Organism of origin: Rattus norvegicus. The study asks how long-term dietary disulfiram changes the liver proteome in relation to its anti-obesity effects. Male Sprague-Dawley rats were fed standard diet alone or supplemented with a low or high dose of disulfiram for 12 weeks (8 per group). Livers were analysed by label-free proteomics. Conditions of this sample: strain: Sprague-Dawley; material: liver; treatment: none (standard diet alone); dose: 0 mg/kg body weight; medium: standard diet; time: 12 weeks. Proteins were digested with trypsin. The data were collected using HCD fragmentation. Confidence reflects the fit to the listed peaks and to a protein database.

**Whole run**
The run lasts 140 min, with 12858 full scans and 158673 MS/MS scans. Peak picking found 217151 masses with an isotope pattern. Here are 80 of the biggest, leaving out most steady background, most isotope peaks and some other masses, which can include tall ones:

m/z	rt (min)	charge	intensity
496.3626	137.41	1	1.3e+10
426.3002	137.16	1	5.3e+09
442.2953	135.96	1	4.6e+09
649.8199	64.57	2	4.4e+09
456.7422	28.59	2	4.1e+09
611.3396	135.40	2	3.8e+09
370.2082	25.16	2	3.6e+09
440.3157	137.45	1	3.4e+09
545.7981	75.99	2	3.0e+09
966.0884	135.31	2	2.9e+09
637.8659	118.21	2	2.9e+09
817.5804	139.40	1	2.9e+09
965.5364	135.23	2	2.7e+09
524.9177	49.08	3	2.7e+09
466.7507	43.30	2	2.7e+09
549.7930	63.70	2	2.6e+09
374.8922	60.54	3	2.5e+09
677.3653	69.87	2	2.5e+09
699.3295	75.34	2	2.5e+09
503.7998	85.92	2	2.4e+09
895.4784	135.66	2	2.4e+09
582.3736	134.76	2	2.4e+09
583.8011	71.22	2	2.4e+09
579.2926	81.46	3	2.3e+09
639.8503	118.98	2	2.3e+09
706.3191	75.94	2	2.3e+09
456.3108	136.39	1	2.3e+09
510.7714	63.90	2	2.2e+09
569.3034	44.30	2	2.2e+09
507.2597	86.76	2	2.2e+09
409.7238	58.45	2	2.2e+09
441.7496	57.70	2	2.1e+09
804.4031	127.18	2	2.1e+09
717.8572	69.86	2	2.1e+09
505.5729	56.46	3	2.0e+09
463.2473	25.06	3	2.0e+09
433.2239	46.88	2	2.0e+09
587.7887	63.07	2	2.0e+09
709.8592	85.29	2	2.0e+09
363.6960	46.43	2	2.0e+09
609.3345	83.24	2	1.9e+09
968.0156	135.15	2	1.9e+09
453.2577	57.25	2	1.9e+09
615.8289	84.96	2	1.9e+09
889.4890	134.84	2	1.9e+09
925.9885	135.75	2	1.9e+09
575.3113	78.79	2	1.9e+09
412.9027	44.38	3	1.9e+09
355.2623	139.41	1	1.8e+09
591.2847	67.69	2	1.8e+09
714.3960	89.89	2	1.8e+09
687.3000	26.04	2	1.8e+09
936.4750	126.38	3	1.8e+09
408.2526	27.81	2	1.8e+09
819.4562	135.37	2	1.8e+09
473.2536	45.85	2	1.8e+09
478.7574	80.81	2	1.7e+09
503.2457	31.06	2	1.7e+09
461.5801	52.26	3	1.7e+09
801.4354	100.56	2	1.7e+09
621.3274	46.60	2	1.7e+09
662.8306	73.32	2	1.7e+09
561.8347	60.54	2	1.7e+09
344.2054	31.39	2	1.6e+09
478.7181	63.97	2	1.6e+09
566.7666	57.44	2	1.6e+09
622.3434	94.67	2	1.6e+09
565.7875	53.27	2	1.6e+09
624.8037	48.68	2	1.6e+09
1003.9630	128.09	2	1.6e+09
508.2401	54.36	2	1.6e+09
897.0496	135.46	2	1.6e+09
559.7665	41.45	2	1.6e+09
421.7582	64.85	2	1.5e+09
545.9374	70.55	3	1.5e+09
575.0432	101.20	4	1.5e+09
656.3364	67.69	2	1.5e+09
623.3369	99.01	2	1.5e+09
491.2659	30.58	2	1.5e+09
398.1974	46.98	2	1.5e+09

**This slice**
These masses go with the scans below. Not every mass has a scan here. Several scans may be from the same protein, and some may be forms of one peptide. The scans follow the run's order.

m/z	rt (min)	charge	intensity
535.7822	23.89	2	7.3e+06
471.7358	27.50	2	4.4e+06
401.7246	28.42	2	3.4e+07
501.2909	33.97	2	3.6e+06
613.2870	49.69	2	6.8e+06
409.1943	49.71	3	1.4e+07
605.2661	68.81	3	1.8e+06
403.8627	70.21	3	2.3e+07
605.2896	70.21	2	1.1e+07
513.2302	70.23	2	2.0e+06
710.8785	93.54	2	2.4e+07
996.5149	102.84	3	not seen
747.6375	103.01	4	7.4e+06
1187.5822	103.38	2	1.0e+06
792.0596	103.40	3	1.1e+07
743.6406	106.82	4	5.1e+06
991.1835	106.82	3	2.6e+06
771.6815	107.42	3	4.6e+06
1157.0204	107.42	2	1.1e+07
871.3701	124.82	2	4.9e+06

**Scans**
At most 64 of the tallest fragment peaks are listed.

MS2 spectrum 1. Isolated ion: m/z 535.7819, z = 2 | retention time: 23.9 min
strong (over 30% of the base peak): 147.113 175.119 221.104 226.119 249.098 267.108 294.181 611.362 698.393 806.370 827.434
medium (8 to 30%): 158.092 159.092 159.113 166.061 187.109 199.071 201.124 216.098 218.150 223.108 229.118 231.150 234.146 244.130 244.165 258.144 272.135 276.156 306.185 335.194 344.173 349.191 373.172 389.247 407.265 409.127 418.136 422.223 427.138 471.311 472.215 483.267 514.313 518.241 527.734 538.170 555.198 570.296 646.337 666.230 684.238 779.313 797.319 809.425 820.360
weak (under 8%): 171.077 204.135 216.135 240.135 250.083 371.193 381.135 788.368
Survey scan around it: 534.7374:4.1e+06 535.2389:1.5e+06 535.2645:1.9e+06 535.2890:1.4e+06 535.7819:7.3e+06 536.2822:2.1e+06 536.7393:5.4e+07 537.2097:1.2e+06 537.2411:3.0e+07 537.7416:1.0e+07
Top hit: GSVESPPNRK
Match confidence: firm
Other contenders: none
Assignments: 147.113 (y1); 514.313 (y4); 611.362 (y5); 306.185 (y5++); 698.393 (y6); 827.434 (y7); 244.130 (b3); 373.172 (b4); 809.425 (y7-H2O); 226.119 (b3-H2O); 216.135 (a3)
Likely co-fragmented peptide: EHC(+57.02)EQLEK (2+, m/z 536.74): 267.108 (b2); 276.156 (y2); 427.138 (b3); 646.337 (y5); 684.238 (b5); 797.319 (b6); 806.370 (y6)

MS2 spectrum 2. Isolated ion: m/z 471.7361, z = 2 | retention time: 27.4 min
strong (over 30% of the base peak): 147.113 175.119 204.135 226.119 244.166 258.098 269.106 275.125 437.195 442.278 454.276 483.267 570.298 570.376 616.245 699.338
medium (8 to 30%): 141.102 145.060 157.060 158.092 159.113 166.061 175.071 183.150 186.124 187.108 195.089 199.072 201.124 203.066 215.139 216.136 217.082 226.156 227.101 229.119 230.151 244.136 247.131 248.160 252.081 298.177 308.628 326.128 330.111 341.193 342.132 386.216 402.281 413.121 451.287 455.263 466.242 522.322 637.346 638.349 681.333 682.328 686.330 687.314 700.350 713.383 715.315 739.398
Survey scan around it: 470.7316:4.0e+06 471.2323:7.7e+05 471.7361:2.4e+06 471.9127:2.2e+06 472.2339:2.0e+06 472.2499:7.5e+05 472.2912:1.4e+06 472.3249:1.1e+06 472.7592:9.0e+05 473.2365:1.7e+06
Relative to scan 1, this peptide measures about 128.09 Da lighter. Shifted by that mass: that scan's y4 to 386.216 (y3 here), y5 to 483.267 (y4 here), y6 to 570.298 (y5 here), y7 to 699.338 (y6 here).
Top hit: GSVESPPNR
Match confidence: firm
Other contenders: none
Assignments: 175.119 (y1); 386.216 (y3); 483.267 (y4); 570.298 (y5); 699.338 (y6); 145.060 (b2); 158.092 (y1-NH3); 466.242 (y4-NH3); 681.333 (y6-H2O); 226.119 (b3-H2O); 216.136 (a3)

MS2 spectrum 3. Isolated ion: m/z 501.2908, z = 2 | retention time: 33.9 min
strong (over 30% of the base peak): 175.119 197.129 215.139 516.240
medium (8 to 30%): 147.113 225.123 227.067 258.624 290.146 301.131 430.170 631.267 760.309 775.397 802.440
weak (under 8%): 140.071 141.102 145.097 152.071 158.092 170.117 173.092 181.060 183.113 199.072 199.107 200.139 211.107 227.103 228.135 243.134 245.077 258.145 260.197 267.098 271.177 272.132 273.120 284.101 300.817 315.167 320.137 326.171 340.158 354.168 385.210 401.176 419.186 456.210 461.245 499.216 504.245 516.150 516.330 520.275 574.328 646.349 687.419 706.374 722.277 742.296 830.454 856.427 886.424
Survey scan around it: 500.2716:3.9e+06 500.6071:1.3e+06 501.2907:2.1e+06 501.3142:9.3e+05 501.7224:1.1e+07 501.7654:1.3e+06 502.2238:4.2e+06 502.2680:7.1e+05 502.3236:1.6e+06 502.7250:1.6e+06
Top hit: AKDIINTAR
Match confidence: fair
Other contenders: none
Assignments: 175.119 (y1); 461.245 (y4); 574.328 (y5); 687.419 (y6); 802.440 (y7); 200.139 (b2); 315.167 (b3); 158.092 (y1-NH3); 183.113 (b2-NH3)
Likely co-fragmented peptide: EIEDPEDR (2+, m/z 501.72): 243.134 (b2); 290.146 (y2); 419.186 (y3); 516.240 (y4); 631.267 (y5); 760.309 (y6)

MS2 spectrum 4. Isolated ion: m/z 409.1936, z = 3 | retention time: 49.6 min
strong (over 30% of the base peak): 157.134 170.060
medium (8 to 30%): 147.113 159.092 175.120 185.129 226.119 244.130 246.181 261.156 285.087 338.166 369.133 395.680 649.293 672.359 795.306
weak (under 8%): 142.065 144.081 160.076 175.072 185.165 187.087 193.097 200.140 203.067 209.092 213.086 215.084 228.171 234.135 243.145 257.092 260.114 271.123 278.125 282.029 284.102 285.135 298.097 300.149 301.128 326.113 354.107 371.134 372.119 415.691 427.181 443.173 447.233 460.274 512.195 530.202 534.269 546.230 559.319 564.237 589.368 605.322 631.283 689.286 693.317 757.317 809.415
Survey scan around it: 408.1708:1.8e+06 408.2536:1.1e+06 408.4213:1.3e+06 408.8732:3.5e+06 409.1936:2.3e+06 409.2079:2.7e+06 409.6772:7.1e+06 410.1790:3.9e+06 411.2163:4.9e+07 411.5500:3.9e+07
Top hit: ALFHM(+15.99)DNAYK
Match confidence: good
Other contenders: none
Assignments: 147.113 (y1); 757.317 (y6); 185.129 (b2); 693.317 (y6-CH4SO); 157.134 (a2)

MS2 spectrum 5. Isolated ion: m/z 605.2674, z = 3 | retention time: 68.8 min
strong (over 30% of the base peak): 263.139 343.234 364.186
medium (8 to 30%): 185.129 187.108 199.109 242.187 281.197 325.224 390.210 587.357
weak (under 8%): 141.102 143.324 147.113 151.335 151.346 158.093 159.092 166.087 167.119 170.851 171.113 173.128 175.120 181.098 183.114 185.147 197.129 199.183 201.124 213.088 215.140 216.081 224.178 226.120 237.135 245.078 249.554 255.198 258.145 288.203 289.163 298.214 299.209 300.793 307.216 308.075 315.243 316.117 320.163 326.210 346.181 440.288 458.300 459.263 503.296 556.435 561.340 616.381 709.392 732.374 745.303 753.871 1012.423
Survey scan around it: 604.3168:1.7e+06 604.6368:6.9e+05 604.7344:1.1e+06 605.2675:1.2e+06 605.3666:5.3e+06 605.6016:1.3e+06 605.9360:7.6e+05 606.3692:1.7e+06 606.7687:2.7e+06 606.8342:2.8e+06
Top hit: C(+57.02)M(+15.99)LDRDEDM(+15.99)LITGGR
Match confidence: good
Other contenders: none
Assignments: 175.120 (y1); 289.163 (y3); 390.210 (y4); 503.296 (y5); 616.381 (y6); 753.871 (y13++); 308.075 (b2); 158.093 (y1-NH3)

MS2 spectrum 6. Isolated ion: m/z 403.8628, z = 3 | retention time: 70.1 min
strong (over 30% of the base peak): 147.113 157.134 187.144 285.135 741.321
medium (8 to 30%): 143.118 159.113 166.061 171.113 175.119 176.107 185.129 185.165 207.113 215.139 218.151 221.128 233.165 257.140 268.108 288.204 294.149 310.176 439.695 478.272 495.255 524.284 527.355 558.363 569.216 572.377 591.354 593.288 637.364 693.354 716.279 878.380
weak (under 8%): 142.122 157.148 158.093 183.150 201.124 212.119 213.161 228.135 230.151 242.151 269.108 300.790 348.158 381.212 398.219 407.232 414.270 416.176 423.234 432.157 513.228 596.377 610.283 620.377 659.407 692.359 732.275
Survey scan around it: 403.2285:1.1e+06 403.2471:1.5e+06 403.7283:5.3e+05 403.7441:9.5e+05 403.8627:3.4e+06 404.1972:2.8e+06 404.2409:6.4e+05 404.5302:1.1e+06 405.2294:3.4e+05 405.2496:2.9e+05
Against scan 4, the neutral mass is about 15.99 Da lighter. Shared peaks include that scan's b2 and y1. Moved by the same mass: scan 4's y6 to 741.321.
Top hit: ALFHMDNAYK
Match confidence: firm
Other contenders: none
Assignments: 147.113 (y1); 310.176 (y2); 381.212 (y3); 495.255 (y4); 610.283 (y5); 741.321 (y6); 878.380 (y7); 439.695 (y7++); 513.228 (y8++); 185.129 (b2); 157.134 (a2); 398.219 (internal-LFH); 416.176 (internal-FHM); 432.157 (internal-MDNA)

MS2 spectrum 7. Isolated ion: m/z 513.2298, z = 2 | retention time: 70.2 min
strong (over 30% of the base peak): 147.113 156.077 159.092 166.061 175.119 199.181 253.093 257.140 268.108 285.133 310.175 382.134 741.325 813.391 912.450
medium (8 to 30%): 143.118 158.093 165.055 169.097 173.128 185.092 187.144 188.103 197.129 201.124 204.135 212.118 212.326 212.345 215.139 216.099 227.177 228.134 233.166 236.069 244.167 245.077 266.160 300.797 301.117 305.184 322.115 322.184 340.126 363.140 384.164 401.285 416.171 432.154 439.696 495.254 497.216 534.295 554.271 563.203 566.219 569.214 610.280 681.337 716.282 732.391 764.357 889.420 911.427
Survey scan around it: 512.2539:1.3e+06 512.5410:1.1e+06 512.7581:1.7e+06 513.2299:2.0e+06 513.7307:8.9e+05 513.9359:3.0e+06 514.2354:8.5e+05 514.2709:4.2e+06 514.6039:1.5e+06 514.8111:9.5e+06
Relative to scan 6, the neutral mass is about 184.12 Da lighter. The two peak together, so the shorter may have broken off the longer in the ion source. Recurring here: that scan's y1, y2, y4, y5, y6 and y7++.
Top hit: FHMDNAYK
Match confidence: firm
Other contenders: none
Assignments: 147.113 (y1); 310.175 (y2); 495.254 (y4); 610.280 (y5); 741.325 (y6); 439.696 (y7++); 285.133 (b2); 416.171 (b3); 716.282 (b6); 257.140 (a2); 432.154 (internal-MDNA)

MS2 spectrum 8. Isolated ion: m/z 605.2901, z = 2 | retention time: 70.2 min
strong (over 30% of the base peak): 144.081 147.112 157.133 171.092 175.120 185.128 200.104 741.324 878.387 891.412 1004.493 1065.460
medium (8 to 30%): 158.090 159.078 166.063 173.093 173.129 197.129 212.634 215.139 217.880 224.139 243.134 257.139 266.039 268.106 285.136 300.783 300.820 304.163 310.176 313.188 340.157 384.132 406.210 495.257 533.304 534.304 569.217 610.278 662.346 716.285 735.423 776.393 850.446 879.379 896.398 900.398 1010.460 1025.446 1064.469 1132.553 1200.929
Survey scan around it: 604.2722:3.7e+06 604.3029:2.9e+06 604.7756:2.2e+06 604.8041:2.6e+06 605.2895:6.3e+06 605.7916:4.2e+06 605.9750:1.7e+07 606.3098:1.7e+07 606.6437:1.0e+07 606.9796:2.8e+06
The same neutral mass as scan 6, at another charge and at about the same time. The peaks in common include that scan's b2, y1, y2, y4, y5, y6 and y7.
Top hit: ALFHMDNAYK
Match confidence: firm
Other contenders: none
Assignments: 147.112 (y1); 310.176 (y2); 495.257 (y4); 610.278 (y5); 741.324 (y6); 878.387 (y7); 1025.446 (y8); 185.128 (b2); 900.398 (b8); 157.133 (a2); 384.132 (internal-HMD)
Likely co-fragmented peptide: IAQLEEQLDNETKER (3+, m/z 605.97): 175.120 (y1); 304.163 (y2); 313.188 (b3); 533.304 (y4); 662.346 (y5); 776.393 (y6); 891.412 (y7); 1004.493 (y8); 1132.553 (y9)

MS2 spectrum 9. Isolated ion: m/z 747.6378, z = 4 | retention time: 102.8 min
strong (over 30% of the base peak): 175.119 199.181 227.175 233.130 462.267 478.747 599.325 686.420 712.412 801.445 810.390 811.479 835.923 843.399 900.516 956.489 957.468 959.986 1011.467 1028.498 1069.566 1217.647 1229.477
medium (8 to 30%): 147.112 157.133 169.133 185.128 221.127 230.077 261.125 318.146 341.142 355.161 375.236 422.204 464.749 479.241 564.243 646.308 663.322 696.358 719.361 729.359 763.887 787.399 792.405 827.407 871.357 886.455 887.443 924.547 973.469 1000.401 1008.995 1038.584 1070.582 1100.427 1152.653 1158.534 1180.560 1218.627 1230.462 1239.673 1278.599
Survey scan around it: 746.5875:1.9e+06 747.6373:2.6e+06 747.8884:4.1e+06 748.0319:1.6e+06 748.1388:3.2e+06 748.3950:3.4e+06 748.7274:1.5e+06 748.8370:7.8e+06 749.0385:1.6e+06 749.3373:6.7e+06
Top hit: M(+15.99)IGGKPQDIIFTSGGTESNNLVIHSTVR
Match confidence: firm
Other contenders: none
Assignments: 175.119 (y1); 375.236 (y3); 462.267 (y4); 599.325 (y5); 712.412 (y6); 811.479 (y7); 924.547 (y8); 1152.653 (y10); 1239.673 (y11); 763.887 (y14++); 792.405 (y15++); 835.923 (y16++); 886.455 (y17++); 959.986 (y18++); 261.125 (b2); 318.146 (b3); 843.399 (b8); 422.204 (b8++); 956.489 (b9); 478.747 (b9++); 1069.566 (b10); 827.407 (y16-NH3++); 233.130 (a2); 199.181 (internal-II-CO); 227.175 (internal-II)

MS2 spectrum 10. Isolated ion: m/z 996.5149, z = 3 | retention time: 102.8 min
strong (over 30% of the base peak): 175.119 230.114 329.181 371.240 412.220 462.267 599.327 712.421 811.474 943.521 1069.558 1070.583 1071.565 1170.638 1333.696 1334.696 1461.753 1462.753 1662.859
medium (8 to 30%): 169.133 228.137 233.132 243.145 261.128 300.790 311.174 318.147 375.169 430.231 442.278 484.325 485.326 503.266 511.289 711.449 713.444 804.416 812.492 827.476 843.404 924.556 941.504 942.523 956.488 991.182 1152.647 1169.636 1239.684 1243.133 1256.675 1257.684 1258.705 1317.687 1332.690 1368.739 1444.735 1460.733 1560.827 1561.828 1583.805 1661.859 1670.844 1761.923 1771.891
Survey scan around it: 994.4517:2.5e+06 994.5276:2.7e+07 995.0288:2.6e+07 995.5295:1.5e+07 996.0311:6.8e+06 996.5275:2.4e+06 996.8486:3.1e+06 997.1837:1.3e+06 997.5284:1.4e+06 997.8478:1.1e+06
The same neutral mass as scan 9, at another charge and at about the same time. The peaks in common include that scan's y1, y4, y5, y6, y7, y8, y10 and y11.
Top hit: M(+15.99)IGGKPQDIIFTSGGTESNNLVIHSTVR
Match confidence: firm
Other contenders: none
Assignments: 175.119 (y1); 462.267 (y4); 599.327 (y5); 712.421 (y6); 811.474 (y7); 924.556 (y8); 1152.647 (y10); 1239.684 (y11); 1368.739 (y12); 1583.805 (y15); 1670.844 (y16); 1771.891 (y17); 1243.133 (y23++); 261.128 (b2); 318.147 (b3); 375.169 (b4); 503.266 (b5); 843.404 (b8); 956.488 (b9); 1069.558 (b10); 1317.687 (b12); 1461.753 (b14); 511.289 (y9-NH3++); 311.174 (b4-CH4SO); 1444.735 (b14-NH3); 233.132 (a2); 243.145 (internal-GGK); 1462.753 (b14 iso1)

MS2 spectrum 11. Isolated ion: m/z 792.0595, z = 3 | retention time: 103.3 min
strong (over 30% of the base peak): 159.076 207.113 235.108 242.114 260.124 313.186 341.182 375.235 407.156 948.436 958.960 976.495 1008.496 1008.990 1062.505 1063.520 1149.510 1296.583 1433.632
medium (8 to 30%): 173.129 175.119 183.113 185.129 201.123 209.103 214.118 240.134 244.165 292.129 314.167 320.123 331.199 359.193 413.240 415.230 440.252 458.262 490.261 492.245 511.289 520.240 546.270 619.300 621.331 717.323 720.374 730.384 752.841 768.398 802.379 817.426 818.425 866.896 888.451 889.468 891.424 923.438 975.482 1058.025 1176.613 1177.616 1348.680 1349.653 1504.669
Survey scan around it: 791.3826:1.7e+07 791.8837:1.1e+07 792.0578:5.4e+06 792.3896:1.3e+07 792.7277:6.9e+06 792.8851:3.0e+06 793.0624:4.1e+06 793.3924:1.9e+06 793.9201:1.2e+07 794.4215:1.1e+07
Top hit: TGTVVALEVAHFSNGGNTEDLSR
Match confidence: firm
Other contenders: none
Assignments: 175.119 (y1); 375.235 (y3); 490.261 (y4); 619.300 (y5); 891.424 (y8); 948.436 (y9); 1149.510 (y11); 1296.583 (y12); 1433.632 (y13); 717.323 (y13++); 1504.669 (y14); 752.841 (y14++); 802.379 (y15++); 866.896 (y16++); 923.438 (y17++); 958.960 (y18++); 1008.496 (y19++); 1058.025 (y20++); 159.076 (b2); 260.124 (b3); 359.193 (b4); 458.262 (b5); 242.114 (b3-H2O); 341.182 (b4-H2O); 440.252 (b5-H2O); 511.289 (b6-H2O); 331.199 (a4); 173.129 (internal-TV-CO); 183.113 (internal-TV-H2O); 185.129 (internal-AL); 201.123 (internal-TV); 207.113 (internal-FS-CO); 209.103 (internal-AH); 235.108 (internal-FS); 413.240 (internal-VALE); 1008.990 (y19++ iso1)

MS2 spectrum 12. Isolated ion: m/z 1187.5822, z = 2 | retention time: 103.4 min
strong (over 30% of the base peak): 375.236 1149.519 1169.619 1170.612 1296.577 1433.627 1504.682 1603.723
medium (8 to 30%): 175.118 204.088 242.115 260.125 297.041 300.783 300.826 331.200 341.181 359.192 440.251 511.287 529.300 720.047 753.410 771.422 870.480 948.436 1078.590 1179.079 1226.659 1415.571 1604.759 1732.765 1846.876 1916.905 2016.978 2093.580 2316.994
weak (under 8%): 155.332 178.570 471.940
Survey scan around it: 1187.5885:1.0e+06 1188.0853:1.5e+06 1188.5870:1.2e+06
Same neutral mass as scan 11, at another charge and at about the same time. The peaks in common include that scan's b4, y1, y3, y9, y11, y12, y13 and y14.
Top hit: TGTVVALEVAHFSNGGNTEDLSR
Match confidence: firm
Other contenders: none
Assignments: 175.118 (y1); 375.236 (y3); 948.436 (y9); 1149.519 (y11); 1296.577 (y12); 1433.627 (y13); 1504.682 (y14); 1603.723 (y15); 1732.765 (y16); 1916.905 (y18); 260.125 (b3); 359.192 (b4); 529.300 (b6); 771.422 (b8); 870.480 (b9); 1078.590 (b11); 242.115 (b3-H2O); 341.181 (b4-H2O); 440.251 (b5-H2O); 511.287 (b6-H2O); 753.410 (b8-H2O); 1179.079 (parent-NH3++)

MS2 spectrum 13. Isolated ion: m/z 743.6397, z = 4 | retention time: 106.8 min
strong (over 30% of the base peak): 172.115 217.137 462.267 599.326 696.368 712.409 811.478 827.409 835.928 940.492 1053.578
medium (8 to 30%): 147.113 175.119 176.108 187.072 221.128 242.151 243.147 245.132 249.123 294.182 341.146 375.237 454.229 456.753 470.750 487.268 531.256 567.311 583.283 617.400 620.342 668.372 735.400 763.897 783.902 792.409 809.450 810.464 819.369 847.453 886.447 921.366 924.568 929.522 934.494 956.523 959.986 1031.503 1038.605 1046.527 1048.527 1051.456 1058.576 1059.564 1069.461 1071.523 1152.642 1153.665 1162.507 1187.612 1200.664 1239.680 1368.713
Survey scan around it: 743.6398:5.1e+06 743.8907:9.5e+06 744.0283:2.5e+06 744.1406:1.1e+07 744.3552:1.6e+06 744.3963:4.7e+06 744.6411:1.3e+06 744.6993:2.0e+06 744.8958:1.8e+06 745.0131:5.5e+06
Relative to scan 9, this peptide measures about 15.99 Da lighter. The peaks in common include scan 9's y8, y10, y11, y14++, y15++, y16++, y17++ and y18++. Moved by the same mass, divided by the ion's charge: that scan's b2 to 245.132, b8 to 827.409, b9 to 940.492, b9++ to 470.750, b10 to 1053.578.
Top hit: MIGGKPQDIIFTSGGTESNNLVIHSTVR
Match confidence: firm
Other contenders: none
Assignments: 175.119 (y1); 375.237 (y3); 462.267 (y4); 599.326 (y5); 712.409 (y6); 811.478 (y7); 924.568 (y8); 1038.605 (y9); 1152.642 (y10); 1239.680 (y11); 620.342 (y11++); 1368.713 (y12); 763.897 (y14++); 792.409 (y15++); 835.928 (y16++); 886.447 (y17++); 959.986 (y18++); 245.132 (b2); 487.268 (b5); 827.409 (b8); 940.492 (b9); 470.750 (b9++); 1053.578 (b10); 783.902 (y15-NH3++); 217.137 (a2); 221.128 (internal-FT-CO); 243.147 (internal-GGK); 249.123 (internal-FT); 341.146 (internal-PQD); 454.229 (internal-PQDI); 567.311 (internal-PQDII)

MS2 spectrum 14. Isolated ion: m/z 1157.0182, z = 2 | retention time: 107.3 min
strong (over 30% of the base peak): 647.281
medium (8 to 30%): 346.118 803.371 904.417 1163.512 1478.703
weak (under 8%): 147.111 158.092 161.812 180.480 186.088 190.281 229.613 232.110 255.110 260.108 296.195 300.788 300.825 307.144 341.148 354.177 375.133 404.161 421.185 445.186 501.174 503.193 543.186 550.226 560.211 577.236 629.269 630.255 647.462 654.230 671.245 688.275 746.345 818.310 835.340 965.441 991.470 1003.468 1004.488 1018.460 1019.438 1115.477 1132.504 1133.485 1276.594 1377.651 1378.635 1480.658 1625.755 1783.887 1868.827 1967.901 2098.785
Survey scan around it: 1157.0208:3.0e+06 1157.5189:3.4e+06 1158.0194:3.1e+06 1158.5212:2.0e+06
Top hit: NAC(+57.02)VDQFTTLC(+57.02)VTGVPENC(+57.02)K
Match confidence: firm
Other contenders: none
Assignments: 147.111 (y1); 307.144 (y2); 421.185 (y3); 550.226 (y4); 647.281 (y5); 746.345 (y6); 803.371 (y7); 904.417 (y8); 1003.468 (y9); 1163.512 (y10); 1276.594 (y11); 1377.651 (y12); 1478.703 (y13); 1625.755 (y14); 1868.827 (y16); 1967.901 (y17); 186.088 (b2); 346.118 (b3); 445.186 (b4); 560.211 (b5); 688.275 (b6); 835.340 (b7); 404.161 (y3-NH3); 629.269 (y5-H2O); 630.255 (y5-NH3); 543.186 (b5-NH3); 671.245 (b6-NH3); 818.310 (b7-NH3); 1019.438 (b9-H2O); 1132.504 (b10-H2O); 1133.485 (b10-NH3); 158.092 (a2); 375.133 (internal-C(+57.02)VD); 501.174 (internal-PENC(+57.02)); 503.193 (internal-C(+57.02)VDQ)

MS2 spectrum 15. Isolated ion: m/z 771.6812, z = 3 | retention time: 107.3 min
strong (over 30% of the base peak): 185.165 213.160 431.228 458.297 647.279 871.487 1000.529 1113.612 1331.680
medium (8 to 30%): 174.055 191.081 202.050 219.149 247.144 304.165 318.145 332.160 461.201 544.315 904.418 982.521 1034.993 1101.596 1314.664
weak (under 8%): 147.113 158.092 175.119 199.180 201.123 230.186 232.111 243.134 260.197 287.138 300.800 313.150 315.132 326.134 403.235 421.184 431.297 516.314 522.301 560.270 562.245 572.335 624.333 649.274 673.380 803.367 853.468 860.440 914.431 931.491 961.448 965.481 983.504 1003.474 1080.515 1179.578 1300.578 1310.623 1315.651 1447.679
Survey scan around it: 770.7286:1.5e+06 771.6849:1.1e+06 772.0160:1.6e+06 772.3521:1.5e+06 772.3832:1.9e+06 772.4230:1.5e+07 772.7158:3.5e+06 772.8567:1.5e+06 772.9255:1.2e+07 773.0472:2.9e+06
Same neutral mass as scan 14, in a different charge state and at about the same time. Shared peaks include scan 14's y1, y3, y5, y7, y8 and y9.
Top hit: NAC(+57.02)VDQFTTLC(+57.02)VTGVPENC(+57.02)K
Match confidence: good
Other contenders: none
Assignments: 147.113 (y1); 421.184 (y3); 647.279 (y5); 803.367 (y7); 904.418 (y8); 1003.474 (y9); 158.092 (a2)

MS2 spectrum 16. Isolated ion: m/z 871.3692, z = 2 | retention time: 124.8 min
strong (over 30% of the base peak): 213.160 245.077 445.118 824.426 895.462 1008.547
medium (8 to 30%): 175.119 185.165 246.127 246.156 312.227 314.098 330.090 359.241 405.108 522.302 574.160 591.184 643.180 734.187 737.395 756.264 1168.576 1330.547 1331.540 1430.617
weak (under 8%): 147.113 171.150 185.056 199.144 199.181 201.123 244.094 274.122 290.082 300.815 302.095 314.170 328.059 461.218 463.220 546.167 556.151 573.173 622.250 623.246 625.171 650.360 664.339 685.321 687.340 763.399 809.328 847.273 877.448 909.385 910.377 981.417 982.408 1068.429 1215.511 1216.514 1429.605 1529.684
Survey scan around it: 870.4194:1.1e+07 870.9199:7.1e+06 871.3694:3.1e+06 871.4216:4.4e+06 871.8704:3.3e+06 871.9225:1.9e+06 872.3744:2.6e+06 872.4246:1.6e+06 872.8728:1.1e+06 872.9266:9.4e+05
Top hit: C(+39.99)WDEC(+57.02)IASSQYLAR
Match confidence: fair
Other contenders: none
Assignments: 175.119 (y1); 246.156 (y2); 359.241 (y3); 522.302 (y4); 650.360 (y5); 737.395 (y6); 824.426 (y7); 895.462 (y8); 1008.547 (y9); 1168.576 (y10); 330.090 (b2); 445.118 (b3); 574.160 (b4); 734.187 (b5); 847.273 (b6); 877.448 (y8-H2O); 556.151 (b4-H2O); 302.095 (a2); 546.167 (a4); 245.077 (internal-DE); 246.127 (internal-C(+57.02)I-CO); 274.122 (internal-C(+57.02)I); 290.082 (internal-EC(+57.02)); 405.108 (internal-DEC(+57.02)); 591.184 (internal-WDEC(+57.02))

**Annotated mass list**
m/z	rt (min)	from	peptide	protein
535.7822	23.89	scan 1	GSVESPPNRK	Scly
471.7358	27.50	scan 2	GSVESPPNR	Scly
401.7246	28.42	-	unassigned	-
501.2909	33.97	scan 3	AKDIINTAR (uncertain)	Scly, if the peptide is right
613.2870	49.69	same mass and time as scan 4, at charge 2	ALFHM(+15.99)DNAYK	Xdh
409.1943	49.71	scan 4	ALFHM(+15.99)DNAYK	Xdh
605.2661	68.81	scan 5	C(+57.02)M(+15.99)LDRDEDM(+15.99)LITGGR	Xdh
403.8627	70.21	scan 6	ALFHMDNAYK	Xdh
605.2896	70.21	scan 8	ALFHMDNAYK	Xdh
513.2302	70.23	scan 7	FHMDNAYK	Xdh
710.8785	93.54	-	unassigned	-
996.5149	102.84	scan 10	M(+15.99)IGGKPQDIIFTSGGTESNNLVIHSTVR	Scly
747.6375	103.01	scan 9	M(+15.99)IGGKPQDIIFTSGGTESNNLVIHSTVR	Scly
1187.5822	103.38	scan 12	TGTVVALEVAHFSNGGNTEDLSR	Xdh
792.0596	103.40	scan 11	TGTVVALEVAHFSNGGNTEDLSR	Xdh
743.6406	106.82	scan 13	MIGGKPQDIIFTSGGTESNNLVIHSTVR	Scly
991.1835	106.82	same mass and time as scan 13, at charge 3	MIGGKPQDIIFTSGGTESNNLVIHSTVR	Scly
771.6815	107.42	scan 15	NAC(+57.02)VDQFTTLC(+57.02)VTGVPENC(+57.02)K	Xdh
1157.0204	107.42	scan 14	NAC(+57.02)VDQFTTLC(+57.02)VTGVPENC(+57.02)K	Xdh
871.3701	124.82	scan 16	C(+39.99)WDEC(+57.02)IASSQYLAR (uncertain)	Xdh, if the peptide is right

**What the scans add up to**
- Scans 1, 2, 9, 10 and 13: 3 peptides of Selenocysteine lyase (Scly, Q68FT9). These scans cover residues 10-19 and 73-100 of its 432 residues. Scan 3 may belong here too.
- Scans 4, 5, 6, 7, 8, 11, 12, 14 and 15: 5 peptides of Xanthine dehydrogenase/oxidase (Xdh, P22985). These scans cover residues 825-839, 853-875, 881-890 and 1306-1325 of its 1331 residues. Scan 16 may belong here too.